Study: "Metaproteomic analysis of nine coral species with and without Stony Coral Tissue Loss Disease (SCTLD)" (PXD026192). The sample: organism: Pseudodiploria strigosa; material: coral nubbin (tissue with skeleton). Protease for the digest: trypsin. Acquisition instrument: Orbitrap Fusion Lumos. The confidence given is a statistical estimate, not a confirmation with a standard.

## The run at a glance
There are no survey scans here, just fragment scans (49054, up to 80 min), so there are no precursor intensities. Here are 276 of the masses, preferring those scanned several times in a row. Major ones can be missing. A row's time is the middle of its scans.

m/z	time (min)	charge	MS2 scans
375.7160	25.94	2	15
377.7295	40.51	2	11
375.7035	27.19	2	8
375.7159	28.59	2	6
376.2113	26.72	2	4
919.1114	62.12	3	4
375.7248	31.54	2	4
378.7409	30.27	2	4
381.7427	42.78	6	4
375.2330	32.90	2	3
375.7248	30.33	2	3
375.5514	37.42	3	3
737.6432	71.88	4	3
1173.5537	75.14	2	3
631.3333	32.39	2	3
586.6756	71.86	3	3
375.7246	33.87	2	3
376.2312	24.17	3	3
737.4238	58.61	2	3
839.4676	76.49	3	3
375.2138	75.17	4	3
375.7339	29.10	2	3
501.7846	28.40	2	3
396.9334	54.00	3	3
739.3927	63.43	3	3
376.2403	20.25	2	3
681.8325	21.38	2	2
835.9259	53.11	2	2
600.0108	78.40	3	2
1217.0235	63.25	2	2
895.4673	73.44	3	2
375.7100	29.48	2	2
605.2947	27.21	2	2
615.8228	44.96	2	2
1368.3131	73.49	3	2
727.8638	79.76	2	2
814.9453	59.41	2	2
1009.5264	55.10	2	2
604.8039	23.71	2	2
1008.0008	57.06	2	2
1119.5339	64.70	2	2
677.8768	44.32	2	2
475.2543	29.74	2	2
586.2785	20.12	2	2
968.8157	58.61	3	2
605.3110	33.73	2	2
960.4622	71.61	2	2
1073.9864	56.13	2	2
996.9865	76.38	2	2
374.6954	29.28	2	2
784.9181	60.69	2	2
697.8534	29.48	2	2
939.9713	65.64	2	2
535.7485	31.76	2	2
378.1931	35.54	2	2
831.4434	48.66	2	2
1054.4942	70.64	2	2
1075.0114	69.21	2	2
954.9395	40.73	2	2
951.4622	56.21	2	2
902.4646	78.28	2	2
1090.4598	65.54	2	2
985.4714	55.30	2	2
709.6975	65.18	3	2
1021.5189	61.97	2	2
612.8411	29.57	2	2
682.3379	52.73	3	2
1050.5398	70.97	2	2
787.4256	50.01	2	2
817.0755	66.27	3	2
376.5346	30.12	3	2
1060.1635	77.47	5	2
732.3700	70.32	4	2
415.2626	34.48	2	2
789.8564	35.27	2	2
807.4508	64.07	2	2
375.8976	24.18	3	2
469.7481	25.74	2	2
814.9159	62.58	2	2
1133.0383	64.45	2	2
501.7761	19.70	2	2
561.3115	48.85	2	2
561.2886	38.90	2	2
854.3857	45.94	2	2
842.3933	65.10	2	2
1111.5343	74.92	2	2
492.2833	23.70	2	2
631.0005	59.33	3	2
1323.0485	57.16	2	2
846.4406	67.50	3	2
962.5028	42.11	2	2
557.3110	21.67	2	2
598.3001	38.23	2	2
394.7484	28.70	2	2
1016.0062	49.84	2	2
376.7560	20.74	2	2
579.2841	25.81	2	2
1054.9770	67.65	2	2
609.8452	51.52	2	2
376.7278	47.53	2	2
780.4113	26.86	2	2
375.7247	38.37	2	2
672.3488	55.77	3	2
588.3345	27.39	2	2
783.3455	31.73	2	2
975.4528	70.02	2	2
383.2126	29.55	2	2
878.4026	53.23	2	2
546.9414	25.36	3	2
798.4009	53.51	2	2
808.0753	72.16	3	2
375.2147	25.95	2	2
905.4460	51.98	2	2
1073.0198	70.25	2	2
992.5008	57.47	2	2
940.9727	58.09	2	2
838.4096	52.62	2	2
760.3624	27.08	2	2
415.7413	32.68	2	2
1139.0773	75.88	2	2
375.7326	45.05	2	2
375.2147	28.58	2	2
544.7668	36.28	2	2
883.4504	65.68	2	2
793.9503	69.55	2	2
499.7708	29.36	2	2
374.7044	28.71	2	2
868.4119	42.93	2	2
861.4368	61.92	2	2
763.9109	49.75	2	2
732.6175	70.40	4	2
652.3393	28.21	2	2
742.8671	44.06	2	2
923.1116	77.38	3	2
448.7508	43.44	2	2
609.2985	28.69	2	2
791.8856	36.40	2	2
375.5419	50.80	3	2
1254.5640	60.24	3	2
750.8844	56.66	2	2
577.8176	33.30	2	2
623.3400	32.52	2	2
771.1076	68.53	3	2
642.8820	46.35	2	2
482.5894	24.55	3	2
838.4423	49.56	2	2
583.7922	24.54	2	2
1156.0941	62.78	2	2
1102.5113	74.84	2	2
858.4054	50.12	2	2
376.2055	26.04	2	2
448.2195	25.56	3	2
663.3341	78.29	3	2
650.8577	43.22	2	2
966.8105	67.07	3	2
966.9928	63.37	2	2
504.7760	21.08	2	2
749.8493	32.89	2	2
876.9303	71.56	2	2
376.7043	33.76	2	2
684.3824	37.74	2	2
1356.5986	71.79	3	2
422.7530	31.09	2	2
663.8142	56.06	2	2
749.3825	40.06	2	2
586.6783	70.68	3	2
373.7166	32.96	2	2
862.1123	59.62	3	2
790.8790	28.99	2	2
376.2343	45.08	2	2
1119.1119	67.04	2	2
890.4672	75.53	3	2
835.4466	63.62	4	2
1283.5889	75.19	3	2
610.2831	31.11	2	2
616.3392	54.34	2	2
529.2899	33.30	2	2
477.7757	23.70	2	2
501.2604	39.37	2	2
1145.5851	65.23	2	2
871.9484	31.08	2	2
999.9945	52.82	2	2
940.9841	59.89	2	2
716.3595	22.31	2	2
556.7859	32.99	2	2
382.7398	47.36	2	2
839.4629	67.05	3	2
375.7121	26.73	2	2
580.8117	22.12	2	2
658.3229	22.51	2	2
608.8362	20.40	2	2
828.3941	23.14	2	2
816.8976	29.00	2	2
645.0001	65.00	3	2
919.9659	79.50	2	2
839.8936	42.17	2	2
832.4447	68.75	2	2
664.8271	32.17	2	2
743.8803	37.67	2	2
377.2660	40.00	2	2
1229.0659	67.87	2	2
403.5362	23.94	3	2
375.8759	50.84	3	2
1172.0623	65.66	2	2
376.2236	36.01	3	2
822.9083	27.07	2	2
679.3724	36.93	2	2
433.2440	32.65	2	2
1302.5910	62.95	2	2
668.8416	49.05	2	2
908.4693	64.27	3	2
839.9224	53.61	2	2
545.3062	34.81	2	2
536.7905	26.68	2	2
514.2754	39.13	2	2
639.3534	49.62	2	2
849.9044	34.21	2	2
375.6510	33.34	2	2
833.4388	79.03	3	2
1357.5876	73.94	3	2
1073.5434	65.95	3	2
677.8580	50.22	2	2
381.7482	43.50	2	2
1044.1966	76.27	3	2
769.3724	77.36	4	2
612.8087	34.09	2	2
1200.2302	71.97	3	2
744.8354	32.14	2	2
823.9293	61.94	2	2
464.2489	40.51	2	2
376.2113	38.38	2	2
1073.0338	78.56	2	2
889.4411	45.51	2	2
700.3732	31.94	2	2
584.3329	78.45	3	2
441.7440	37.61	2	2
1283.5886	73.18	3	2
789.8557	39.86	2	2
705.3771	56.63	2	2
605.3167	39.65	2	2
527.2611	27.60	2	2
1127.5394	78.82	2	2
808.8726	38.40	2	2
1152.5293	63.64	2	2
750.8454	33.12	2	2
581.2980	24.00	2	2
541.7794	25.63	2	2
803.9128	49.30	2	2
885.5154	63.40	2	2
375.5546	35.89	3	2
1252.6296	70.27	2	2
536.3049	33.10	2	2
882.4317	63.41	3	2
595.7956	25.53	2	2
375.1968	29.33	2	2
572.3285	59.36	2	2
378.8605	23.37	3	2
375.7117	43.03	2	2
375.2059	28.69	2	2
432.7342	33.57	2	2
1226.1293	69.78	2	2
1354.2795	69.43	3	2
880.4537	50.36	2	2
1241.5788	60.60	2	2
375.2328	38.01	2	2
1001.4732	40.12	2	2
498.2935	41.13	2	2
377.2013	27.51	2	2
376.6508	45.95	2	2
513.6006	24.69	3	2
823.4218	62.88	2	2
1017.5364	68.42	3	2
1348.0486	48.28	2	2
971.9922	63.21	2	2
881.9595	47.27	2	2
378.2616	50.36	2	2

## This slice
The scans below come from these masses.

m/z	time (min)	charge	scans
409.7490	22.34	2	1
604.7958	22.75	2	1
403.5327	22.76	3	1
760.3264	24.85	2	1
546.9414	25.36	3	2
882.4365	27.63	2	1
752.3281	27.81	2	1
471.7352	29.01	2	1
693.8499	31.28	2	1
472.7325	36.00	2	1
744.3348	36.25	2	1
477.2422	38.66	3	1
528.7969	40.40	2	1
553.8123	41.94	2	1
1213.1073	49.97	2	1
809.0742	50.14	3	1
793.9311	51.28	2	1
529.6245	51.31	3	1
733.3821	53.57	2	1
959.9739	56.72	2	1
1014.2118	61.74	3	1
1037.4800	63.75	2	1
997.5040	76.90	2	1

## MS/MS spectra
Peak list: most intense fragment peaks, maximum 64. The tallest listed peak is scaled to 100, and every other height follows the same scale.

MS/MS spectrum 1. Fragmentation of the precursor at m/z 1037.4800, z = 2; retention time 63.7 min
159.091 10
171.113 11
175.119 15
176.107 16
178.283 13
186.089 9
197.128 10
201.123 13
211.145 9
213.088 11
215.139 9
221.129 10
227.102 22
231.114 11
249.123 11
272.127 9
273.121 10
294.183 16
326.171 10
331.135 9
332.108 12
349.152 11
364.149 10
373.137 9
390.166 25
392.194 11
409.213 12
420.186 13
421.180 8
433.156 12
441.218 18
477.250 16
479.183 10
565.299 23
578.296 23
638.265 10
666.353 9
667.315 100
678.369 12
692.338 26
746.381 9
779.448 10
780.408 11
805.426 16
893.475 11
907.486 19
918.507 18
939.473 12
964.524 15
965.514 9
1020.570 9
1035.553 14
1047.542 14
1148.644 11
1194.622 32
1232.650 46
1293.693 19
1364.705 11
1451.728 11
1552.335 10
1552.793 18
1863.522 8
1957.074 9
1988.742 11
What it could be:
  FTDDTFDPDIGATIGVDFK | 90%
Ion assignments:
159.091 10 n/a
171.113 11 n/a
175.119 15 n/a
176.107 16 n/a
178.283 13 n/a
186.089 9 n/a
197.128 10 n/a
201.123 13 n/a
211.145 9 n/a
213.088 11 n/a
215.139 9 n/a
221.129 10 a2
227.102 22 n/a
231.114 11 b2-H2O
249.123 11 b2
272.127 9 n/a
273.121 10 n/a
294.183 16 y2
326.171 10 n/a
331.135 9 n/a
332.108 12 n/a
349.152 11 n/a
364.149 10 b3
373.137 9 n/a
390.166 25 n/a
392.194 11 n/a
409.213 12 y3
420.186 13 n/a
421.180 8 n/a
433.156 12 n/a
441.218 18 n/a
477.250 16 n/a
479.183 10 b4
565.299 23 y5
578.296 23 n/a
638.265 10 n/a
666.353 9 n/a
667.315 100 n/a
678.369 12 n/a
692.338 26 n/a
746.381 9 n/a
779.448 10 n/a
780.408 11 n/a
805.426 16 n/a
893.475 11 n/a
907.486 19 y9
918.507 18 n/a
939.473 12 n/a
964.524 15 n/a
965.514 9 n/a
1020.570 9 y10
1035.553 14 n/a
1047.542 14 n/a
1148.644 11 n/a
1194.622 32 n/a
1232.650 46 y12
1293.693 19 n/a
1364.705 11 n/a
1451.728 11 n/a
1552.335 10 n/a
1552.793 18 n/a
1863.522 8 n/a
1957.074 9 n/a
1988.742 11 n/a

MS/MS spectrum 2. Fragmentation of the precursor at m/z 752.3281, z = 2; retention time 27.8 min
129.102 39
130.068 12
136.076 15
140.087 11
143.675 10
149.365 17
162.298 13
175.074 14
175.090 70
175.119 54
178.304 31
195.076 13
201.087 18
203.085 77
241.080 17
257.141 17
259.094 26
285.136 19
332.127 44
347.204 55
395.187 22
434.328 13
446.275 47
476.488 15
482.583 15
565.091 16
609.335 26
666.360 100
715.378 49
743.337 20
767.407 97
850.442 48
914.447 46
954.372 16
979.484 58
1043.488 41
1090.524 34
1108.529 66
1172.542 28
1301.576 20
What it could be:
  MAEEEM[+15.9949]TGYVATR | 99%
Ion assignments:
129.102 39 n/a
130.068 12 n/a
136.076 15 imm Y
140.087 11 n/a
143.675 10 n/a
149.365 17 n/a
162.298 13 n/a
175.074 14 n/a
175.090 70 a2
175.119 54 y1
178.304 31 n/a
195.076 13 n/a
201.087 18 int(AE)
203.085 77 b2
241.080 17 n/a
257.141 17 n/a
259.094 26 int(EE)
285.136 19 n/a
332.127 44 b3
347.204 55 y3
395.187 22 n/a
434.328 13 n/a
446.275 47 y4
476.488 15 n/a
482.583 15 n/a
565.091 16 n/a
609.335 26 y5
666.360 100 y6
715.378 49 n/a
743.337 20 n/a
767.407 97 y7
850.442 48 y8-CH4SO
914.447 46 y8
954.372 16 n/a
979.484 58 y9-CH4SO
1043.488 41 y9
1090.524 34 n/a
1108.529 66 y10-CH4SO
1172.542 28 y10
1301.576 20 y11

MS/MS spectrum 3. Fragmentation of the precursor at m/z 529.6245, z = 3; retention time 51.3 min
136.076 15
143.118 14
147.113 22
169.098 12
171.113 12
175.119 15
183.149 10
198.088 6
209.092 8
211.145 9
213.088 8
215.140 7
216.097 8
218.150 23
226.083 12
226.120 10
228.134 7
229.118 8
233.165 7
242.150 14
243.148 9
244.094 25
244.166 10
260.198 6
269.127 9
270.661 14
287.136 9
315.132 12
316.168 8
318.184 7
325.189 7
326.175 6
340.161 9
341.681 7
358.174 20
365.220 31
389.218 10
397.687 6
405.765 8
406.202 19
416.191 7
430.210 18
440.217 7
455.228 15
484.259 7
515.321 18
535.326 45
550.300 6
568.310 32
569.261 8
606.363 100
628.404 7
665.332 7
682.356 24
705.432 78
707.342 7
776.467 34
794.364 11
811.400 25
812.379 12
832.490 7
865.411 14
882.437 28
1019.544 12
What it could be:
  NKDPINEAVAGLFAK | 99%
Ion assignments:
136.076 15 n/a
143.118 14 int(AV-CO)
147.113 22 y1
169.098 12 n/a
171.113 12 int(AV)
175.119 15 n/a
183.149 10 int(PI-CO)
198.088 6 n/a
209.092 8 n/a
211.145 9 int(PI)
213.088 8 int(DP)
215.140 7 n/a
216.097 8 int(NE-CO)
218.150 23 y2
226.083 12 int(NE-H2O)
226.120 10 b2-NH3
228.134 7 int(IN)
229.118 8 n/a
233.165 7 n/a
242.150 14 int(AVA)
243.148 9 b2
244.094 25 int(NE)
244.166 10 n/a
260.198 6 n/a
269.127 9 n/a
270.661 14 n/a
287.136 9 n/a
315.132 12 int(NEA)
316.168 8 n/a
318.184 7 int(GLF)
325.189 7 int(PIN)
326.175 6 int(DPI)
340.161 9 b3-H2O
341.681 7 b6 2+
358.174 20 b3
365.220 31 y3
389.218 10 int(AGLF)
397.687 6 b7-NH3 2+
405.765 8 n/a
406.202 19 b7 2+
416.191 7 n/a
430.210 18 n/a
440.217 7 int(DPIN)
455.228 15 b4
484.259 7 n/a
515.321 18 n/a
535.326 45 y5
550.300 6 b5-H2O
568.310 32 b5
569.261 8 n/a
606.363 100 y6
628.404 7 n/a
665.332 7 b6-NH3
682.356 24 b6
705.432 78 y7
707.342 7 n/a
776.467 34 y8
794.364 11 b7-NH3
811.400 25 b7
812.379 12 n/a
832.490 7 n/a
865.411 14 b8-NH3
882.437 28 b8
1019.544 12 y10

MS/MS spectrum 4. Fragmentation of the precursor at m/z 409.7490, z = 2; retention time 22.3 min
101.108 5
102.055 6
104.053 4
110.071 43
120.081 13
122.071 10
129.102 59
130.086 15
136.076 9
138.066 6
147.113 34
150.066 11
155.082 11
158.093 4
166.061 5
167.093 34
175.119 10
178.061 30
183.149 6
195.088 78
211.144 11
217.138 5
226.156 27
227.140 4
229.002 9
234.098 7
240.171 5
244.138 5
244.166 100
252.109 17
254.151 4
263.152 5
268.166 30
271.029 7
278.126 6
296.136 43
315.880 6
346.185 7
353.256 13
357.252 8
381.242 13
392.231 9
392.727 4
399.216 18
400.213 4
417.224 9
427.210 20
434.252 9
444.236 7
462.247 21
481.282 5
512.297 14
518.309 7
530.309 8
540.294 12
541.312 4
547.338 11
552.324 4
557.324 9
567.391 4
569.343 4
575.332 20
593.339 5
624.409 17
What it could be:
  GHGPLLPK | 90%
Ion assignments:
101.108 5 imm K
102.055 6 n/a
104.053 4 n/a
110.071 43 imm H
120.081 13 n/a
122.071 10 n/a
129.102 59 y1-H2O
130.086 15 y1-NH3
136.076 9 n/a
138.066 6 n/a
147.113 34 y1
150.066 11 n/a
155.082 11 int(GP)
158.093 4 n/a
166.061 5 n/a
167.093 34 a2
175.119 10 n/a
178.061 30 n/a
183.149 6 int(PL-CO)
195.088 78 b2
211.144 11 int(PL)
217.138 5 n/a
226.156 27 y2-H2O
227.140 4 y2-NH3
229.002 9 n/a
234.098 7 b3-H2O
240.171 5 n/a
244.138 5 n/a
244.166 100 y2
252.109 17 b3
254.151 4 n/a
263.152 5 n/a
268.166 30 int(GPL)
271.029 7 n/a
278.126 6 n/a
296.136 43 n/a
315.880 6 n/a
346.185 7 n/a
353.256 13 n/a
357.252 8 y3
381.242 13 n/a
392.231 9 n/a
392.727 4 n/a
399.216 18 n/a
400.213 4 n/a
417.224 9 n/a
427.210 20 n/a
434.252 9 a5
444.236 7 b5-H2O
462.247 21 b5
481.282 5 n/a
512.297 14 n/a
518.309 7 n/a
530.309 8 n/a
540.294 12 n/a
541.312 4 n/a
547.338 11 a6
552.324 4 n/a
557.324 9 b6-H2O
567.391 4 y5
569.343 4 n/a
575.332 20 b6
593.339 5 n/a
624.409 17 y6

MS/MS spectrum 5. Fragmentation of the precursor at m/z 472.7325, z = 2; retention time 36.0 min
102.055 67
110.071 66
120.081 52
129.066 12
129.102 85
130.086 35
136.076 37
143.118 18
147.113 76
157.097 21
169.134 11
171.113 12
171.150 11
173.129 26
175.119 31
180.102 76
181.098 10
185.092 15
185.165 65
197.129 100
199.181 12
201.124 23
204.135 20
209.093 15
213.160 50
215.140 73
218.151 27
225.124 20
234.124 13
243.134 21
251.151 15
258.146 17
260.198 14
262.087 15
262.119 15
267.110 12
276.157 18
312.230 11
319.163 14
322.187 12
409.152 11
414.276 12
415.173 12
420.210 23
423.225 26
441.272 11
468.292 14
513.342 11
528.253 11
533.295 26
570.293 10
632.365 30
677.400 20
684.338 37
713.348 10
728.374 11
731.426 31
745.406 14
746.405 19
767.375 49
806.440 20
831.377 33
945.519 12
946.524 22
What it could be:
  IM[+15.9949]NFFEK | 98%
Ion assignments:
102.055 67 imm E
110.071 66 n/a
120.081 52 imm F
129.066 12 n/a
129.102 85 y1-H2O
130.086 35 y1-NH3
136.076 37 n/a
143.118 18 n/a
147.113 76 y1
157.097 21 n/a
169.134 11 n/a
171.113 12 n/a
171.150 11 n/a
173.129 26 n/a
175.119 31 n/a
180.102 76 n/a
181.098 10 n/a
185.092 15 n/a
185.165 65 n/a
197.129 100 b2-CH4SO
199.181 12 n/a
201.124 23 n/a
204.135 20 n/a
209.093 15 n/a
213.160 50 n/a
215.140 73 n/a
218.151 27 n/a
225.124 20 n/a
234.124 13 n/a
243.134 21 n/a
251.151 15 n/a
258.146 17 y2-H2O
260.198 14 n/a
262.087 15 n/a
262.119 15 n/a
267.110 12 n/a
276.157 18 y2
312.230 11 n/a
319.163 14 n/a
322.187 12 n/a
409.152 11 n/a
414.276 12 n/a
415.173 12 n/a
420.210 23 n/a
423.225 26 y3
441.272 11 n/a
468.292 14 n/a
513.342 11 n/a
528.253 11 n/a
533.295 26 n/a
570.293 10 y4
632.365 30 n/a
677.400 20 n/a
684.338 37 y5
713.348 10 n/a
728.374 11 n/a
731.426 31 n/a
745.406 14 n/a
746.405 19 n/a
767.375 49 y6-CH4SO
806.440 20 n/a
831.377 33 y6
945.519 12 n/a
946.524 22 n/a

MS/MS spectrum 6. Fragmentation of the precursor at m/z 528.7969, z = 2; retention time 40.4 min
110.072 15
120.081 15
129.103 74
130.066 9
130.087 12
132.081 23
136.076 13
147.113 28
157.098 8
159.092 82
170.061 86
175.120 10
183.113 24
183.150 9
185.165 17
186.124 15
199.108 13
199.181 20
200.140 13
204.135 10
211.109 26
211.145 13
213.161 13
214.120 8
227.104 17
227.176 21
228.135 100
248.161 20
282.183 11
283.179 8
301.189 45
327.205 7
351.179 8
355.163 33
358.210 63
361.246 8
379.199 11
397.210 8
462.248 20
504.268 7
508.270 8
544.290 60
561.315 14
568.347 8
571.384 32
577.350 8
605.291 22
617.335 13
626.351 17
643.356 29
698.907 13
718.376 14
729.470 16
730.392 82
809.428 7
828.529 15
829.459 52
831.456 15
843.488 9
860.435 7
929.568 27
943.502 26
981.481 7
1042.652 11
What it could be:
  LNVSVWGPGK | 99%
Ion assignments:
110.072 15 n/a
120.081 15 n/a
129.103 74 y1-H2O
130.066 9 n/a
130.087 12 y1-NH3
132.081 23 n/a
136.076 13 n/a
147.113 28 y1
157.098 8 n/a
159.092 82 imm W
170.061 86 n/a
175.120 10 n/a
183.113 24 n/a
183.150 9 n/a
185.165 17 n/a
186.124 15 y2-H2O
199.108 13 n/a
199.181 20 n/a
200.140 13 a2
204.135 10 y2
211.109 26 b2-NH3
211.145 13 n/a
213.161 13 n/a
214.120 8 int(NV)
227.104 17 n/a
227.176 21 n/a
228.135 100 b2
248.161 20 n/a
282.183 11 n/a
283.179 8 y3-H2O
301.189 45 y3
327.205 7 b3
351.179 8 n/a
355.163 33 n/a
358.210 63 y4
361.246 8 n/a
379.199 11 n/a
397.210 8 b4-NH3
462.248 20 n/a
504.268 7 n/a
508.270 8 n/a
544.290 60 y5
561.315 14 n/a
568.347 8 n/a
571.384 32 n/a
577.350 8 n/a
605.291 22 n/a
617.335 13 n/a
626.351 17 n/a
643.356 29 y6
698.907 13 n/a
718.376 14 n/a
729.470 16 n/a
730.392 82 y7
809.428 7 n/a
828.529 15 n/a
829.459 52 y8
831.456 15 n/a
843.488 9 n/a
860.435 7 n/a
929.568 27 n/a
943.502 26 y9
981.481 7 n/a
1042.652 11 n/a

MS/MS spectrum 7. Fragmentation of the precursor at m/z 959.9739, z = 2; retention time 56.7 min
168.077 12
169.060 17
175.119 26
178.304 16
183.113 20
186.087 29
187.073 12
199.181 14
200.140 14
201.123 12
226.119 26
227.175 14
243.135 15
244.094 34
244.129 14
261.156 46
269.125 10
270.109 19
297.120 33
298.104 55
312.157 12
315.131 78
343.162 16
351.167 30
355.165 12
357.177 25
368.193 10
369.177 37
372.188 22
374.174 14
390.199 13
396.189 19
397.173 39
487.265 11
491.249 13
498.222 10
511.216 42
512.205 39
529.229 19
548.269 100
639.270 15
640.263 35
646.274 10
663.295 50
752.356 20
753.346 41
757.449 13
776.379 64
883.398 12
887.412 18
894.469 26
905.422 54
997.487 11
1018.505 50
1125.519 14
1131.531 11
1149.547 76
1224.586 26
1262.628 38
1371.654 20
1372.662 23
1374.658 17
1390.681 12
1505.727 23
What it could be: no confident match

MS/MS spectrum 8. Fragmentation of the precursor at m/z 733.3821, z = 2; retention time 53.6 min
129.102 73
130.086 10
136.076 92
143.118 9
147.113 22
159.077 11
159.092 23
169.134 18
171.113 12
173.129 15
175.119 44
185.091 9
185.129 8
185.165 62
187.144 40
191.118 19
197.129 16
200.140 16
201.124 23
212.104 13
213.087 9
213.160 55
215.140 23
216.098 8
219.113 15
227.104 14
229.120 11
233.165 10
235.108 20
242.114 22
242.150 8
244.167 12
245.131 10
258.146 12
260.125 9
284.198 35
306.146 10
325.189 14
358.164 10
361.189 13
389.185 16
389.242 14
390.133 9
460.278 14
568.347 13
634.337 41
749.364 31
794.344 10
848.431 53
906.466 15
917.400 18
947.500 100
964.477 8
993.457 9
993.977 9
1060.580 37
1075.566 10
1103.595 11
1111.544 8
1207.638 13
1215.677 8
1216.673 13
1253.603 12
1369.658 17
What it could be:
  VLAAYMEEVAKIQ[+0.9840] | 40%
  something unlisted | 60%
Ion assignments:
129.102 73 n/a
130.086 10 n/a
136.076 92 imm Y
143.118 9 n/a
147.113 22 n/a
159.077 11 n/a
159.092 23 n/a
169.134 18 n/a
171.113 12 n/a
173.129 15 n/a
175.119 44 n/a
185.091 9 n/a
185.129 8 n/a
185.165 62 a2
187.144 40 n/a
191.118 19 n/a
197.129 16 n/a
200.140 16 n/a
201.124 23 n/a
212.104 13 n/a
213.087 9 n/a
213.160 55 b2
215.140 23 n/a
216.098 8 n/a
219.113 15 n/a
227.104 14 n/a
229.120 11 n/a
233.165 10 n/a
235.108 20 n/a
242.114 22 n/a
242.150 8 n/a
244.167 12 n/a
245.131 10 n/a
258.146 12 n/a
260.125 9 n/a
284.198 35 b3
306.146 10 int(AAY)
325.189 14 n/a
358.164 10 int(EEV)
361.189 13 n/a
389.185 16 n/a
389.242 14 y3
390.133 9 int(MEE)
460.278 14 y4
568.347 13 n/a
634.337 41 n/a
749.364 31 n/a
794.344 10 n/a
848.431 53 n/a
906.466 15 n/a
917.400 18 n/a
947.500 100 n/a
964.477 8 n/a
993.457 9 n/a
993.977 9 n/a
1060.580 37 n/a
1075.566 10 n/a
1103.595 11 n/a
1111.544 8 y9
1207.638 13 n/a
1215.677 8 n/a
1216.673 13 n/a
1253.603 12 y11
1369.658 17 n/a

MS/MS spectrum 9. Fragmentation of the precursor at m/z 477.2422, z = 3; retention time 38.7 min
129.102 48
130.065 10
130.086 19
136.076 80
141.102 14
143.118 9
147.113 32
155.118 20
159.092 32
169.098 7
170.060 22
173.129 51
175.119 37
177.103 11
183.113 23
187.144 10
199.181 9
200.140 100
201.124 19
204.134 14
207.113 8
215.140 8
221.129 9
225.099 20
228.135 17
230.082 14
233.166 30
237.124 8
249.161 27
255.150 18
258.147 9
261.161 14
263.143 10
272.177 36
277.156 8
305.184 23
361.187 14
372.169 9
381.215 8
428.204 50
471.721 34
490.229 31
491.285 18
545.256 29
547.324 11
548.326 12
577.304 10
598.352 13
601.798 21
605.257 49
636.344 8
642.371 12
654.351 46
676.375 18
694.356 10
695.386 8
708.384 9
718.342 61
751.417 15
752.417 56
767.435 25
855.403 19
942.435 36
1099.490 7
What it could be:
  NILFSHLDEGER | 99%
Ion assignments:
129.102 48 n/a
130.065 10 n/a
130.086 19 n/a
136.076 80 n/a
141.102 14 n/a
143.118 9 n/a
147.113 32 n/a
155.118 20 n/a
159.092 32 n/a
169.098 7 n/a
170.060 22 n/a
173.129 51 n/a
175.119 37 y1
177.103 11 n/a
183.113 23 n/a
187.144 10 n/a
199.181 9 n/a
200.140 100 a2
201.124 19 n/a
204.134 14 n/a
207.113 8 n/a
215.140 8 n/a
221.129 9 n/a
225.099 20 n/a
228.135 17 b2
230.082 14 n/a
233.166 30 n/a
237.124 8 n/a
249.161 27 n/a
255.150 18 n/a
258.147 9 n/a
261.161 14 n/a
263.143 10 n/a
272.177 36 n/a
277.156 8 n/a
305.184 23 n/a
361.187 14 y3
372.169 9 int(FSH)
381.215 8 n/a
428.204 50 y7 2+
471.721 34 y8 2+
490.229 31 y4
491.285 18 n/a
545.256 29 y9 2+
547.324 11 n/a
548.326 12 n/a
577.304 10 n/a
598.352 13 n/a
601.798 21 y10 2+
605.257 49 y5
636.344 8 n/a
642.371 12 n/a
654.351 46 n/a
676.375 18 n/a
694.356 10 n/a
695.386 8 n/a
708.384 9 n/a
718.342 61 y6
751.417 15 n/a
752.417 56 n/a
767.435 25 n/a
855.403 19 y7
942.435 36 y8
1099.490 7 n/a

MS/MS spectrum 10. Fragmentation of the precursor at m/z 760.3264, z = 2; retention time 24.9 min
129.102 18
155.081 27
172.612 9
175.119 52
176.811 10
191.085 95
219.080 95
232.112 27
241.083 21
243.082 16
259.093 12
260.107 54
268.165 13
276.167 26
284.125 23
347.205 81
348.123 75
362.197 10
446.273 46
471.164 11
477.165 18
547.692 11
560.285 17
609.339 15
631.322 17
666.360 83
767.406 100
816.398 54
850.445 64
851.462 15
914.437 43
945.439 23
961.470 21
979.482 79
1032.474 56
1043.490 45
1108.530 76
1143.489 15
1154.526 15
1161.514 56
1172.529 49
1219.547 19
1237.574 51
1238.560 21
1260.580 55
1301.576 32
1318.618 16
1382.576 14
Against scan 2, the neutral mass is about 16.00 Da heavier. Recurring here: scan 2's y4, y5, y6, y7, y8, y9, y10 and y11. Moved by the same mass: that scan's b2 to 219.080, b3 to 348.123.
What it could be:
  M[+15.9949]AEEEM[+15.9949]TGYVATR | 99%
Ion assignments:
129.102 18 n/a
155.081 27 b2-CH4SO
172.612 9 n/a
175.119 52 y1
176.811 10 n/a
191.085 95 a2
219.080 95 b2
232.112 27 n/a
241.083 21 int(EE-H2O)
243.082 16 n/a
259.093 12 int(EE)
260.107 54 n/a
268.165 13 n/a
276.167 26 y2
284.125 23 b3-CH4SO
347.205 81 y3
348.123 75 b3
362.197 10 n/a
446.273 46 y4
471.164 11 n/a
477.165 18 b4
547.692 11 n/a
560.285 17 n/a
609.339 15 y5
631.322 17 n/a
666.360 83 y6
767.406 100 y7
816.398 54 n/a
850.445 64 y8-CH4SO
851.462 15 n/a
914.437 43 y8
945.439 23 n/a
961.470 21 n/a
979.482 79 y9-CH4SO
1032.474 56 n/a
1043.490 45 y9
1108.530 76 y10-CH4SO
1143.489 15 n/a
1154.526 15 y10-H2O
1161.514 56 n/a
1172.529 49 y10
1219.547 19 n/a
1237.574 51 y11-CH4SO
1238.560 21 n/a
1260.580 55 n/a
1301.576 32 y11
1318.618 16 n/a
1382.576 14 n/a

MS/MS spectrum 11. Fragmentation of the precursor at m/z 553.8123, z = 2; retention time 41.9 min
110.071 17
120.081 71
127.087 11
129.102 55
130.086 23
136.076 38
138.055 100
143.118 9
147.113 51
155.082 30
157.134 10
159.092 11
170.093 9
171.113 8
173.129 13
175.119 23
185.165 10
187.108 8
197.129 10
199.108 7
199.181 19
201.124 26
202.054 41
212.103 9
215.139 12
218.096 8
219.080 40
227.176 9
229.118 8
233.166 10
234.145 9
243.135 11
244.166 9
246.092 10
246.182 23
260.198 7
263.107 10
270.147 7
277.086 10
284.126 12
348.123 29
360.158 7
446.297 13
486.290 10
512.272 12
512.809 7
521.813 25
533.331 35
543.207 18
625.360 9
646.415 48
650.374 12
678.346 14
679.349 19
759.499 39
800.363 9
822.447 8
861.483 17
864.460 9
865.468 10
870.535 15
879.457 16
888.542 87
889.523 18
What it could be:
  AM[+15.9949]ELLSSIVK | 99%
Ion assignments:
110.071 17 n/a
120.081 71 n/a
127.087 11 n/a
129.102 55 y1-H2O
130.086 23 y1-NH3
136.076 38 n/a
138.055 100 n/a
143.118 9 n/a
147.113 51 y1
155.082 30 b2-CH4SO
157.134 10 n/a
159.092 11 n/a
170.093 9 n/a
171.113 8 n/a
173.129 13 n/a
175.119 23 n/a
185.165 10 n/a
187.108 8 n/a
197.129 10 n/a
199.108 7 n/a
199.181 19 n/a
201.124 26 n/a
202.054 41 n/a
212.103 9 n/a
215.139 12 n/a
218.096 8 n/a
219.080 40 b2
227.176 9 n/a
229.118 8 n/a
233.166 10 n/a
234.145 9 n/a
243.135 11 n/a
244.166 9 n/a
246.092 10 n/a
246.182 23 y2
260.198 7 n/a
263.107 10 n/a
270.147 7 n/a
277.086 10 n/a
284.126 12 b3-CH4SO
348.123 29 b3
360.158 7 n/a
446.297 13 y4
486.290 10 n/a
512.272 12 n/a
512.809 7 n/a
521.813 25 p-CH4SO 2+
533.331 35 y5
543.207 18 n/a
625.360 9 n/a
646.415 48 y6
650.374 12 n/a
678.346 14 n/a
679.349 19 n/a
759.499 39 y7
800.363 9 n/a
822.447 8 n/a
861.483 17 n/a
864.460 9 n/a
865.468 10 n/a
870.535 15 y8-H2O
879.457 16 n/a
888.542 87 y8
889.523 18 n/a

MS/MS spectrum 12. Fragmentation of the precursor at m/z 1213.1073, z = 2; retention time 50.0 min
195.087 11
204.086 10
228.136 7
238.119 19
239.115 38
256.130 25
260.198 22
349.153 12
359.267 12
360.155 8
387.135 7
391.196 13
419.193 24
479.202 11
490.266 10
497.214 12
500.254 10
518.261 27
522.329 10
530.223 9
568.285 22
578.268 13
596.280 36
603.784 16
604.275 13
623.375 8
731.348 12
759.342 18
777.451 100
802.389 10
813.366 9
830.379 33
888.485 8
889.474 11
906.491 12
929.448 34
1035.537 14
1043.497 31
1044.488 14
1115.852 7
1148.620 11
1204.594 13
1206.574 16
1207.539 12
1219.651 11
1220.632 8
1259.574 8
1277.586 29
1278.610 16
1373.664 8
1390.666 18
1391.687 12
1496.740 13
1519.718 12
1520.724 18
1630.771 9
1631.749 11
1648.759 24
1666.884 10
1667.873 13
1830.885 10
What it could be:
  HTGSNVYAVNYALEDPGTYILK | 98%
Ion assignments:
195.087 11 n/a
204.086 10 n/a
228.136 7 n/a
238.119 19 int(PGT-H2O)
239.115 38 b2
256.130 25 int(PGT)
260.198 22 y2
349.153 12 int(NYA)
359.267 12 n/a
360.155 8 n/a
387.135 7 n/a
391.196 13 n/a
419.193 24 int(PGTY)
479.202 11 b5-H2O
490.266 10 n/a
497.214 12 b5
500.254 10 n/a
518.261 27 n/a
522.329 10 n/a
530.223 9 n/a
568.285 22 a6
578.268 13 b6-H2O
596.280 36 b6
603.784 16 b11 2+
604.275 13 n/a
623.375 8 n/a
731.348 12 a7
759.342 18 b7
777.451 100 n/a
802.389 10 a8
813.366 9 b8-NH3
830.379 33 b8
888.485 8 y8-H2O
889.474 11 y8-NH3
906.491 12 y8
929.448 34 b9
1035.537 14 y9
1043.497 31 b10
1044.488 14 n/a
1115.852 7 n/a
1148.620 11 y10
1204.594 13 p-NH3 2+
1206.574 16 b11
1207.539 12 n/a
1219.651 11 y11
1220.632 8 n/a
1259.574 8 b12-H2O
1277.586 29 b12
1278.610 16 n/a
1373.664 8 b13-NH3
1390.666 18 b13
1391.687 12 n/a
1496.740 13 y13
1519.718 12 b14
1520.724 18 b14 isotope
1630.771 9 n/a
1631.749 11 n/a
1648.759 24 n/a
1666.884 10 y15
1667.873 13 y15 isotope
1830.885 10 n/a

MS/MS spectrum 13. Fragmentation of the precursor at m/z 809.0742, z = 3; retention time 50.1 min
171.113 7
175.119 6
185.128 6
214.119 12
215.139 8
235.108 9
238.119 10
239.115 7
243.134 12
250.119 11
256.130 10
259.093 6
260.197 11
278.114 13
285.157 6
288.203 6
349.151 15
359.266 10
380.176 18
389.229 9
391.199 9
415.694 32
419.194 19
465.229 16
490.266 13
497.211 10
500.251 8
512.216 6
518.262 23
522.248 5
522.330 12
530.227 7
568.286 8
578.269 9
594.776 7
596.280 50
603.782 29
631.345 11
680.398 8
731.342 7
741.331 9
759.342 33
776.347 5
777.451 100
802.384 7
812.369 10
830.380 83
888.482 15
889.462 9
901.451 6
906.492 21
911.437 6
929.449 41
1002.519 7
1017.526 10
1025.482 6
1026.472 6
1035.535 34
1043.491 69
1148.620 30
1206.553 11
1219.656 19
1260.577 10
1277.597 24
The same neutral mass as scan 12, in a different charge state and at about the same time. The peaks in common include scan 12's b11, b11 2+, b12, y2, y8, y9, y10 and y11.
What it could be:
  HTGSNVYAVNYALEDPGTYILK | 99%
Ion assignments:
171.113 7 int(AV)
175.119 6 n/a
185.128 6 int(AL)
214.119 12 int(NV)
215.139 8 int(LE-CO)
235.108 9 int(YA)
238.119 10 int(PGT-H2O)
239.115 7 b2
243.134 12 int(LE)
250.119 11 int(NY-CO)
256.130 10 int(PGT)
259.093 6 n/a
260.197 11 y2
278.114 13 int(NY)
285.157 6 int(AVN)
288.203 6 n/a
349.151 15 int(NYA)
359.266 10 n/a
380.176 18 b7 2+
389.229 9 n/a
391.199 9 n/a
415.694 32 b8 2+
419.194 19 int(PGTY)
465.229 16 b9 2+
490.266 13 n/a
497.211 10 b5
500.251 8 n/a
512.216 6 n/a
518.262 23 n/a
522.248 5 b10 2+
522.330 12 n/a
530.227 7 n/a
568.286 8 a6
578.269 9 b6-H2O
594.776 7 b11-H2O 2+
596.280 50 b6
603.782 29 b11 2+
631.345 11 n/a
680.398 8 n/a
731.342 7 n/a
741.331 9 b7-H2O
759.342 33 b7
776.347 5 n/a
777.451 100 n/a
802.384 7 a8
812.369 10 b8-H2O
830.380 83 b8
888.482 15 y8-H2O
889.462 9 y8-NH3
901.451 6 a9
906.492 21 y8
911.437 6 b9-H2O
929.449 41 b9
1002.519 7 n/a
1017.526 10 y9-H2O
1025.482 6 b10-H2O
1026.472 6 b10-NH3
1035.535 34 y9
1043.491 69 b10
1148.620 30 y10
1206.553 11 b11
1219.656 19 y11
1260.577 10 b12-NH3
1277.597 24 b12

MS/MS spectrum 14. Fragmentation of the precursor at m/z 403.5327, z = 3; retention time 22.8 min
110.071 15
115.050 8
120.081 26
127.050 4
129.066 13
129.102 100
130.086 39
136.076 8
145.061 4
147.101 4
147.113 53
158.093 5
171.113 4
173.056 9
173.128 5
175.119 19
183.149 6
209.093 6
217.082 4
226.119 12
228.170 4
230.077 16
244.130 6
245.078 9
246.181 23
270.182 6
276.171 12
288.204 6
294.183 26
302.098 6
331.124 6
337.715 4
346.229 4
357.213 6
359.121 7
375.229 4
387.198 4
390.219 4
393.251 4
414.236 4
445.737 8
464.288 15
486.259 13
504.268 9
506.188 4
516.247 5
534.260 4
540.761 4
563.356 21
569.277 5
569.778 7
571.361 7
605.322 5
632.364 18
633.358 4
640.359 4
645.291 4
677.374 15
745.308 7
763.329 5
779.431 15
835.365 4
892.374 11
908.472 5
What it could be:
  AGGDEFKEEVK | 99%
Ion assignments:
110.071 15 n/a
115.050 8 n/a
120.081 26 imm F
127.050 4 n/a
129.066 13 b2
129.102 100 y1-H2O
130.086 39 y1-NH3
136.076 8 n/a
145.061 4 n/a
147.101 4 n/a
147.113 53 y1
158.093 5 a3
171.113 4 n/a
173.056 9 n/a
173.128 5 n/a
175.119 19 n/a
183.149 6 n/a
209.093 6 n/a
217.082 4 n/a
226.119 12 n/a
228.170 4 y2-H2O
230.077 16 int(GGD)
244.130 6 n/a
245.078 9 n/a
246.181 23 y2
270.182 6 n/a
276.171 12 n/a
288.204 6 n/a
294.183 26 n/a
302.098 6 int(GDE)
331.124 6 n/a
337.715 4 n/a
346.229 4 n/a
357.213 6 y3-H2O
359.121 7 int(GGDE)
375.229 4 y3
387.198 4 n/a
390.219 4 y6 2+
393.251 4 n/a
414.236 4 n/a
445.737 8 y7-H2O 2+
464.288 15 n/a
486.259 13 y4-H2O
504.268 9 y4
506.188 4 n/a
516.247 5 n/a
534.260 4 int(EFKE)
540.761 4 y9 2+
563.356 21 n/a
569.277 5 y10 2+
569.778 7 y10 2+ isotope
571.361 7 n/a
605.322 5 n/a
632.364 18 y5
633.358 4 n/a
640.359 4 n/a
645.291 4 n/a
677.374 15 n/a
745.308 7 n/a
763.329 5 n/a
779.431 15 y6
835.365 4 n/a
892.374 11 n/a
908.472 5 y7

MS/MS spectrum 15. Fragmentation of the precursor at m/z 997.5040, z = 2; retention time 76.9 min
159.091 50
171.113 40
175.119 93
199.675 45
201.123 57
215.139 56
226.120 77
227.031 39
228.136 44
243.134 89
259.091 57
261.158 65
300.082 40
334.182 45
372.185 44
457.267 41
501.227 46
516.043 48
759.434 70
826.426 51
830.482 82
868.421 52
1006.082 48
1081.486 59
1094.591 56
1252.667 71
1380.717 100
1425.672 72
What it could be: no confident match

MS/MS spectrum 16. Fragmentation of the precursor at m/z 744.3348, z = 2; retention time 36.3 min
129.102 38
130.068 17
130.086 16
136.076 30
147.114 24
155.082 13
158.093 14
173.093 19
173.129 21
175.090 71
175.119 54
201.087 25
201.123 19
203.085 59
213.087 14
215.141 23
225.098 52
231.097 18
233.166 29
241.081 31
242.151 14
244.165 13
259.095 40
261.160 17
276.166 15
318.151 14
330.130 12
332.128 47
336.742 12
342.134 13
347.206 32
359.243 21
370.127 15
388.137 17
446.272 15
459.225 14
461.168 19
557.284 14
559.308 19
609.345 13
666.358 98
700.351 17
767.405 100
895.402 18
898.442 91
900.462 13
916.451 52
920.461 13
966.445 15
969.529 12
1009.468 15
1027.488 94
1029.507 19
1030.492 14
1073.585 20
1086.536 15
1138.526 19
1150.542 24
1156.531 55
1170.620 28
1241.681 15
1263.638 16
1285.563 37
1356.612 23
Relative to scan 2, this peptide measures about 15.99 Da lighter. Recurring here: scan 2's b2, b3, y1, y3, y4, y6 and y7. Shifted by that mass: that scan's y8 to 898.442, y9 to 1027.488, y10 to 1156.531, y11 to 1285.563.
What it could be:
  MAEEEMTGYVATR | 99%
Ion assignments:
129.102 38 n/a
130.068 17 n/a
130.086 16 n/a
136.076 30 imm Y
147.114 24 n/a
155.082 13 int(AT-H2O)
158.093 14 y1-NH3
173.093 19 int(AT)
173.129 21 n/a
175.090 71 a2
175.119 54 y1
201.087 25 int(AE)
201.123 19 n/a
203.085 59 b2
213.087 14 n/a
215.141 23 n/a
225.098 52 n/a
231.097 18 int(EE-CO)
233.166 29 n/a
241.081 31 int(EE-H2O)
242.151 14 n/a
244.165 13 n/a
259.095 40 int(EE)
261.160 17 n/a
276.166 15 y2
318.151 14 n/a
330.130 12 int(AEE)
332.128 47 b3
336.742 12 n/a
342.134 13 n/a
347.206 32 y3
359.243 21 n/a
370.127 15 int(EEE-H2O)
388.137 17 int(EEE)
446.272 15 y4
459.225 14 n/a
461.168 19 b4
557.284 14 n/a
559.308 19 n/a
609.345 13 n/a
666.358 98 y6
700.351 17 n/a
767.405 100 y7
895.402 18 n/a
898.442 91 y8
900.462 13 n/a
916.451 52 n/a
920.461 13 n/a
966.445 15 n/a
969.529 12 n/a
1009.468 15 y9-H2O
1027.488 94 y9
1029.507 19 n/a
1030.492 14 n/a
1073.585 20 n/a
1086.536 15 n/a
1138.526 19 y10-H2O
1150.542 24 n/a
1156.531 55 y10
1170.620 28 n/a
1241.681 15 n/a
1263.638 16 n/a
1285.563 37 y11
1356.612 23 y12

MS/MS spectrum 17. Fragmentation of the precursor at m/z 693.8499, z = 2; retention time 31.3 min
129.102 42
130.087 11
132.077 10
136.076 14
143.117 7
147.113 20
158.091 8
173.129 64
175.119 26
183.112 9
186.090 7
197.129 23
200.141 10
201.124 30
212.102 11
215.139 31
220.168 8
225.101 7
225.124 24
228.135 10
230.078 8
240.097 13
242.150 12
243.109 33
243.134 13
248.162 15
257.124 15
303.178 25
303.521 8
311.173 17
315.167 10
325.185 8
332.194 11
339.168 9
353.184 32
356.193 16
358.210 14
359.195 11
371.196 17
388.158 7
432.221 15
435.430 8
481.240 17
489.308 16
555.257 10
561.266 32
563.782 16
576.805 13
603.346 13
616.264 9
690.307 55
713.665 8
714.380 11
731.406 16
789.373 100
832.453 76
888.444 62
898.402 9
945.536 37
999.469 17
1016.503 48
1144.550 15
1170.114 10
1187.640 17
What it could be:
  ELQARVEEEQR | 90%
Ion assignments:
129.102 42 n/a
130.087 11 n/a
132.077 10 n/a
136.076 14 n/a
143.117 7 n/a
147.113 20 n/a
158.091 8 y1-NH3
173.129 64 n/a
175.119 26 y1
183.112 9 n/a
186.090 7 n/a
197.129 23 n/a
200.141 10 n/a
201.124 30 n/a
212.102 11 n/a
215.139 31 a2
220.168 8 n/a
225.101 7 n/a
225.124 24 b2-H2O
228.135 10 n/a
230.078 8 n/a
240.097 13 n/a
242.150 12 n/a
243.109 33 n/a
243.134 13 b2
248.162 15 n/a
257.124 15 n/a
303.178 25 y2
303.521 8 n/a
311.173 17 n/a
315.167 10 n/a
325.185 8 n/a
332.194 11 n/a
339.168 9 n/a
353.184 32 b3-H2O
356.193 16 n/a
358.210 14 n/a
359.195 11 n/a
371.196 17 b3
388.158 7 n/a
432.221 15 y3
435.430 8 n/a
481.240 17 n/a
489.308 16 n/a
555.257 10 n/a
561.266 32 y4
563.782 16 y9-H2O 2+
576.805 13 n/a
603.346 13 n/a
616.264 9 n/a
690.307 55 y5
713.665 8 n/a
714.380 11 n/a
731.406 16 n/a
789.373 100 y6
832.453 76 n/a
888.444 62 n/a
898.402 9 n/a
945.536 37 n/a
999.469 17 n/a
1016.503 48 y8
1144.550 15 n/a
1170.114 10 n/a
1187.640 17 n/a

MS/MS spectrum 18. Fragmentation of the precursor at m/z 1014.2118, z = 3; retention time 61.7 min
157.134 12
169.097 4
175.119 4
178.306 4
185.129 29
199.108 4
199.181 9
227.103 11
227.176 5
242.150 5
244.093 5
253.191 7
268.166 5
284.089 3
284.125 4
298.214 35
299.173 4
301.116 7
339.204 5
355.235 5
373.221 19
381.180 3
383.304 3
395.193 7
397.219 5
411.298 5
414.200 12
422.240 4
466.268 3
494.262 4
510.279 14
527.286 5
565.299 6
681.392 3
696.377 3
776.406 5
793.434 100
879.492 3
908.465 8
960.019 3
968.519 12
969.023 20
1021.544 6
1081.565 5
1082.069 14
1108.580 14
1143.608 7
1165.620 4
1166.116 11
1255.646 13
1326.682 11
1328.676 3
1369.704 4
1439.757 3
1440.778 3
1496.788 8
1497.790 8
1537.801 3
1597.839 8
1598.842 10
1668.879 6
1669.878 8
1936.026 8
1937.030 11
What it could be:
  LQQLLQLRQSERDAEQATEWISQLR at M+1 | 45%
  something unlisted | 55%
Ion assignments:
157.134 12 n/a
169.097 4 n/a
175.119 4 y1
178.306 4 n/a
185.129 29 n/a
199.108 4 n/a
199.181 9 n/a
227.103 11 n/a
227.176 5 n/a
242.150 5 b2
244.093 5 n/a
253.191 7 n/a
268.166 5 n/a
284.089 3 n/a
284.125 4 n/a
298.214 35 n/a
299.173 4 n/a
301.116 7 n/a
339.204 5 n/a
355.235 5 n/a
373.221 19 n/a
381.180 3 n/a
383.304 3 n/a
395.193 7 n/a
397.219 5 n/a
411.298 5 n/a
414.200 12 n/a
422.240 4 n/a
466.268 3 b4-NH3
494.262 4 n/a
510.279 14 n/a
527.286 5 n/a
565.299 6 n/a
681.392 3 n/a
696.377 3 n/a
776.406 5 n/a
793.434 100 n/a
879.492 3 n/a
908.465 8 n/a
960.019 3 b16-H2O 2+
968.519 12 n/a
969.023 20 b16 2+
1021.544 6 n/a
1081.565 5 n/a
1082.069 14 n/a
1108.580 14 n/a
1143.608 7 n/a
1165.620 4 n/a
1166.116 11 n/a
1255.646 13 n/a
1326.682 11 y22-H2O 2+
1328.676 3 n/a
1369.704 4 n/a
1439.757 3 n/a
1440.778 3 n/a
1496.788 8 n/a
1497.790 8 n/a
1537.801 3 n/a
1597.839 8 n/a
1598.842 10 n/a
1668.879 6 n/a
1669.878 8 n/a
1936.026 8 n/a
1937.030 11 b16

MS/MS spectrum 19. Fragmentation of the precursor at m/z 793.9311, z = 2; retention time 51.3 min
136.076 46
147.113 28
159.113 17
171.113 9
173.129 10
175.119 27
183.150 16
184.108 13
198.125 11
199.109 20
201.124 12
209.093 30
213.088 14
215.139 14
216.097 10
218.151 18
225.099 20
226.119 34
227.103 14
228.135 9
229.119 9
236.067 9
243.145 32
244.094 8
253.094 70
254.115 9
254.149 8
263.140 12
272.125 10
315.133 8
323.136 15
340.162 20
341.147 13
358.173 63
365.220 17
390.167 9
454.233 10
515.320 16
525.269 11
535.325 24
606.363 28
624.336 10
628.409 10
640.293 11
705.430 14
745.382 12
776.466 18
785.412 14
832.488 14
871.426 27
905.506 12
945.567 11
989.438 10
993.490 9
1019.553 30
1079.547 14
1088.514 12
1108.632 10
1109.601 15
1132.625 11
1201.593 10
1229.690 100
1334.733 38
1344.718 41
The same neutral mass as scan 3, in a different charge state and at about the same time. Shared peaks include scan 3's y1, y2, y3, y5, y6, y7, y8 and y10.
What it could be:
  NKDPINEAVAGLFAK | 99%
Ion assignments:
136.076 46 n/a
147.113 28 y1
159.113 17 n/a
171.113 9 int(AV)
173.129 10 n/a
175.119 27 n/a
183.150 16 n/a
184.108 13 n/a
198.125 11 n/a
199.109 20 n/a
201.124 12 y2-NH3
209.093 30 n/a
213.088 14 int(DP)
215.139 14 n/a
216.097 10 int(NE-CO)
218.151 18 y2
225.099 20 n/a
226.119 34 b2-NH3
227.103 14 n/a
228.135 9 int(IN)
229.119 9 n/a
236.067 9 n/a
243.145 32 b2
244.094 8 int(NE)
253.094 70 n/a
254.115 9 n/a
254.149 8 n/a
263.140 12 n/a
272.125 10 n/a
315.133 8 int(NEA)
323.136 15 n/a
340.162 20 b3-H2O
341.147 13 b3-NH3
358.173 63 b3
365.220 17 y3
390.167 9 n/a
454.233 10 int(PINE)
515.320 16 n/a
525.269 11 int(PINEA)
535.325 24 y5
606.363 28 y6
624.336 10 int(PINEAV)
628.409 10 n/a
640.293 11 n/a
705.430 14 y7
745.382 12 n/a
776.466 18 y8
785.412 14 p-NH3 2+
832.488 14 n/a
871.426 27 n/a
905.506 12 y9
945.567 11 n/a
989.438 10 n/a
993.490 9 n/a
1019.553 30 y10
1079.547 14 n/a
1088.514 12 n/a
1108.632 10 n/a
1109.601 15 n/a
1132.625 11 n/a
1201.593 10 n/a
1229.690 100 y12
1334.733 38 n/a
1344.718 41 y13

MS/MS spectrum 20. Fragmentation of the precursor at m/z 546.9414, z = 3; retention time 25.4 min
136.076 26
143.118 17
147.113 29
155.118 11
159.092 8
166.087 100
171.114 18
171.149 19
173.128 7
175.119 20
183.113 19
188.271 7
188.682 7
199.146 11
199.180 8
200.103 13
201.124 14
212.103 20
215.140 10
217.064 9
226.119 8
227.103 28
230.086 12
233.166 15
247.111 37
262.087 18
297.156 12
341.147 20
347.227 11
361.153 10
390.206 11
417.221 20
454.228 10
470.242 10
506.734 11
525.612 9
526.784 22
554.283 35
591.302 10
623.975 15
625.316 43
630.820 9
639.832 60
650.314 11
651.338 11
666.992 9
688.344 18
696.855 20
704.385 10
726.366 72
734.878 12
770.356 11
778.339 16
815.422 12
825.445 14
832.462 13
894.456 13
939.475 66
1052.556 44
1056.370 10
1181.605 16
What it could be:
  VM[+15.9949]NPDLNITAHQNR | 98%
Ion assignments:
136.076 26 n/a
143.118 17 n/a
147.113 29 n/a
155.118 11 n/a
159.092 8 n/a
166.087 100 n/a
171.114 18 n/a
171.149 19 n/a
173.128 7 n/a
175.119 20 y1
183.113 19 b2-CH4SO
188.271 7 n/a
188.682 7 n/a
199.146 11 n/a
199.180 8 n/a
200.103 13 n/a
201.124 14 n/a
212.103 20 n/a
215.140 10 n/a
217.064 9 n/a
226.119 8 n/a
227.103 28 n/a
230.086 12 n/a
233.166 15 n/a
247.111 37 b2
262.087 18 n/a
297.156 12 b3-CH4SO
341.147 20 n/a
347.227 11 n/a
361.153 10 b3
390.206 11 n/a
417.221 20 y3
454.228 10 n/a
470.242 10 n/a
506.734 11 n/a
525.612 9 n/a
526.784 22 n/a
554.283 35 y4
591.302 10 y10 2+
623.975 15 n/a
625.316 43 y5
630.820 9 n/a
639.832 60 y11 2+
650.314 11 n/a
651.338 11 n/a
666.992 9 n/a
688.344 18 y12-NH3 2+
696.855 20 y12 2+
704.385 10 n/a
726.366 72 y6
734.878 12 n/a
770.356 11 n/a
778.339 16 n/a
815.422 12 n/a
825.445 14 n/a
832.462 13 n/a
894.456 13 n/a
939.475 66 n/a
1052.556 44 n/a
1056.370 10 n/a
1181.605 16 y10

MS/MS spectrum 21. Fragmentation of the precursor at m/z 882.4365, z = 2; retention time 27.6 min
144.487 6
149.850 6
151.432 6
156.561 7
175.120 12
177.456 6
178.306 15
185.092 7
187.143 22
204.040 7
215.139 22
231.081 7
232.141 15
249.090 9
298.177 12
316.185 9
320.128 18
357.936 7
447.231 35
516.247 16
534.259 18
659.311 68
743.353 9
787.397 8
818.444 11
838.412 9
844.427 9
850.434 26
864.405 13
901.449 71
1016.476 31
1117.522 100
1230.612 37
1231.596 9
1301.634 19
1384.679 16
What it could be:
  TLTM[+15.9949]AITDGGKPDNTGR | 99%
Ion assignments:
144.487 6 n/a
149.850 6 n/a
151.432 6 n/a
156.561 7 n/a
175.120 12 y1
177.456 6 n/a
178.306 15 n/a
185.092 7 n/a
187.143 22 a2
204.040 7 n/a
215.139 22 b2
231.081 7 int(TM[+15.9949]-H2O)
232.141 15 y2
249.090 9 int(TM[+15.9949])
298.177 12 b3-H2O
316.185 9 b3
320.128 18 int(TM[+15.9949]A)
357.936 7 n/a
447.231 35 y4
516.247 16 b5-H2O
534.259 18 b5
659.311 68 y6
743.353 9 n/a
787.397 8 y7
818.444 11 n/a
838.412 9 n/a
844.427 9 y8
850.434 26 p-CH4SO 2+
864.405 13 n/a
901.449 71 y9
1016.476 31 y10
1117.522 100 y11
1230.612 37 y12
1231.596 9 n/a
1301.634 19 y13
1384.679 16 y14-CH4SO

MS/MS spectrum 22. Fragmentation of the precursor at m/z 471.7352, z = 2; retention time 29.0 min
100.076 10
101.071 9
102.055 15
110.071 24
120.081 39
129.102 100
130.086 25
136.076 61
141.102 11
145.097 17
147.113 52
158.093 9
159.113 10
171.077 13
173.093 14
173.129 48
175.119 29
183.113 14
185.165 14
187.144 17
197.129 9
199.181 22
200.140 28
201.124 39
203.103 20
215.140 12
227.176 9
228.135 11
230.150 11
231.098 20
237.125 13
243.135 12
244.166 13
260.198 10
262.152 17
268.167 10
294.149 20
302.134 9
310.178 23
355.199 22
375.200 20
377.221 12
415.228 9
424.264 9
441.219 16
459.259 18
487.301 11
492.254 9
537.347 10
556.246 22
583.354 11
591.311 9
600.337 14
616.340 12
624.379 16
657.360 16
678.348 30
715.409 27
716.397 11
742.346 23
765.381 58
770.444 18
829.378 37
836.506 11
What it could be:
  ISSVDFM[+15.9949]K | 99%
Ion assignments:
100.076 10 n/a
101.071 9 n/a
102.055 15 n/a
110.071 24 n/a
120.081 39 imm F
129.102 100 y1-H2O
130.086 25 y1-NH3
136.076 61 n/a
141.102 11 n/a
145.097 17 n/a
147.113 52 y1
158.093 9 n/a
159.113 10 n/a
171.077 13 n/a
173.093 14 n/a
173.129 48 a2
175.119 29 n/a
183.113 14 b2-H2O
185.165 14 n/a
187.144 17 n/a
197.129 9 n/a
199.181 22 n/a
200.140 28 n/a
201.124 39 b2
203.103 20 n/a
215.140 12 n/a
227.176 9 n/a
228.135 11 n/a
230.150 11 y2-CH4SO
231.098 20 n/a
237.125 13 n/a
243.135 12 n/a
244.166 13 n/a
260.198 10 n/a
262.152 17 n/a
268.167 10 n/a
294.149 20 y2
302.134 9 int(SVD)
310.178 23 n/a
355.199 22 n/a
375.200 20 n/a
377.221 12 y3-CH4SO
415.228 9 n/a
424.264 9 n/a
441.219 16 y3
459.259 18 n/a
487.301 11 n/a
492.254 9 n/a
537.347 10 n/a
556.246 22 y4
583.354 11 n/a
591.311 9 y5-CH4SO
600.337 14 n/a
616.340 12 n/a
624.379 16 n/a
657.360 16 n/a
678.348 30 y6-CH4SO
715.409 27 n/a
716.397 11 n/a
742.346 23 y6
765.381 58 y7-CH4SO
770.444 18 n/a
829.378 37 y7
836.506 11 n/a

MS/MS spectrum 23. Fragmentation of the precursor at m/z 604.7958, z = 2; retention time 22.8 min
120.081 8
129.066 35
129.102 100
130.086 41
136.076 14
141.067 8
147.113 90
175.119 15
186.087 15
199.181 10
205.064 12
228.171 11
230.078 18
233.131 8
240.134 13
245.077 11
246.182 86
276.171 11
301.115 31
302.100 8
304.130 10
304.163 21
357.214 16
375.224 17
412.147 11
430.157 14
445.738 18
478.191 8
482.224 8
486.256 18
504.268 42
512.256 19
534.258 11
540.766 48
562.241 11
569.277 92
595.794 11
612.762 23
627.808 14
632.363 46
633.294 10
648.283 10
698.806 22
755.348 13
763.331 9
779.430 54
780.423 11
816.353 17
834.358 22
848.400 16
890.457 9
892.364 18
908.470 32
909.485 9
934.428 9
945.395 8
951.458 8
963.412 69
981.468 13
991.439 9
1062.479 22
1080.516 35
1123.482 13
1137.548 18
Same neutral mass as scan 14, at another charge and at about the same time. The peaks in common include scan 14's y2, y3, y4, y5, y6, y7, y9 2+ and y10 2+.
What it could be:
  AGGDEFKEEVK | 99%
Ion assignments:
120.081 8 imm F
129.066 35 b2
129.102 100 y1-H2O
130.086 41 y1-NH3
136.076 14 n/a
141.067 8 n/a
147.113 90 y1
175.119 15 n/a
186.087 15 b3
199.181 10 n/a
205.064 12 n/a
228.171 11 y2-H2O
230.078 18 int(GGD)
233.131 8 n/a
240.134 13 n/a
245.077 11 int(DE)
246.182 86 y2
276.171 11 int(FK)
301.115 31 b4
302.100 8 int(GDE)
304.130 10 n/a
304.163 21 n/a
357.214 16 y3-H2O
375.224 17 y3
412.147 11 b5-H2O
430.157 14 b5
445.738 18 y7-H2O 2+
478.191 8 n/a
482.224 8 n/a
486.256 18 y4-H2O
504.268 42 y4
512.256 19 y8 2+
534.258 11 int(EFKE)
540.766 48 y9 2+
562.241 11 n/a
569.277 92 y10 2+
595.794 11 p-H2O 2+
612.762 23 n/a
627.808 14 n/a
632.363 46 y5
633.294 10 n/a
648.283 10 n/a
698.806 22 n/a
755.348 13 n/a
763.331 9 n/a
779.430 54 y6
780.423 11 n/a
816.353 17 b8-H2O
834.358 22 b8
848.400 16 n/a
890.457 9 y7-H2O
892.364 18 n/a
908.470 32 y7
909.485 9 n/a
934.428 9 n/a
945.395 8 b9-H2O
951.458 8 n/a
963.412 69 b9
981.468 13 n/a
991.439 9 n/a
1062.479 22 b10
1080.516 35 y9
1123.482 13 n/a
1137.548 18 y10

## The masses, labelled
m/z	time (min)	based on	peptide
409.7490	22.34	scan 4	GHGPLLPK
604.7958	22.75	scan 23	AGGDEFKEEVK
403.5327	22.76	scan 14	AGGDEFKEEVK
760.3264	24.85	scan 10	M[+15.9949]AEEEM[+15.9949]TGYVATR
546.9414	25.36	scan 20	VM[+15.9949]NPDLNITAHQNR
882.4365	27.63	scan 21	TLTM[+15.9949]AITDGGKPDNTGR
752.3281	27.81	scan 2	MAEEEM[+15.9949]TGYVATR
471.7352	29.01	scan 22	ISSVDFM[+15.9949]K
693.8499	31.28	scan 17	ELQARVEEEQR
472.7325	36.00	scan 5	IM[+15.9949]NFFEK
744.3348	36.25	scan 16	MAEEEMTGYVATR
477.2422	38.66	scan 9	NILFSHLDEGER
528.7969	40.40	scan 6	LNVSVWGPGK
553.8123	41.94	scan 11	AM[+15.9949]ELLSSIVK
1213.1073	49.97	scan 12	HTGSNVYAVNYALEDPGTYILK
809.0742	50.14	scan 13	HTGSNVYAVNYALEDPGTYILK
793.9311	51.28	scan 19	NKDPINEAVAGLFAK
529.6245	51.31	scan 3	NKDPINEAVAGLFAK
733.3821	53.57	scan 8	VLAAYMEEVAKIQ[+0.9840] (only a guess)
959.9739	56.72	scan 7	no label
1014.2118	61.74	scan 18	LQQLLQLRQSERDAEQATEWISQLR at M+1 (only a guess)
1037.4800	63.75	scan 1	FTDDTFDPDIGATIGVDFK
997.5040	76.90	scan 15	no label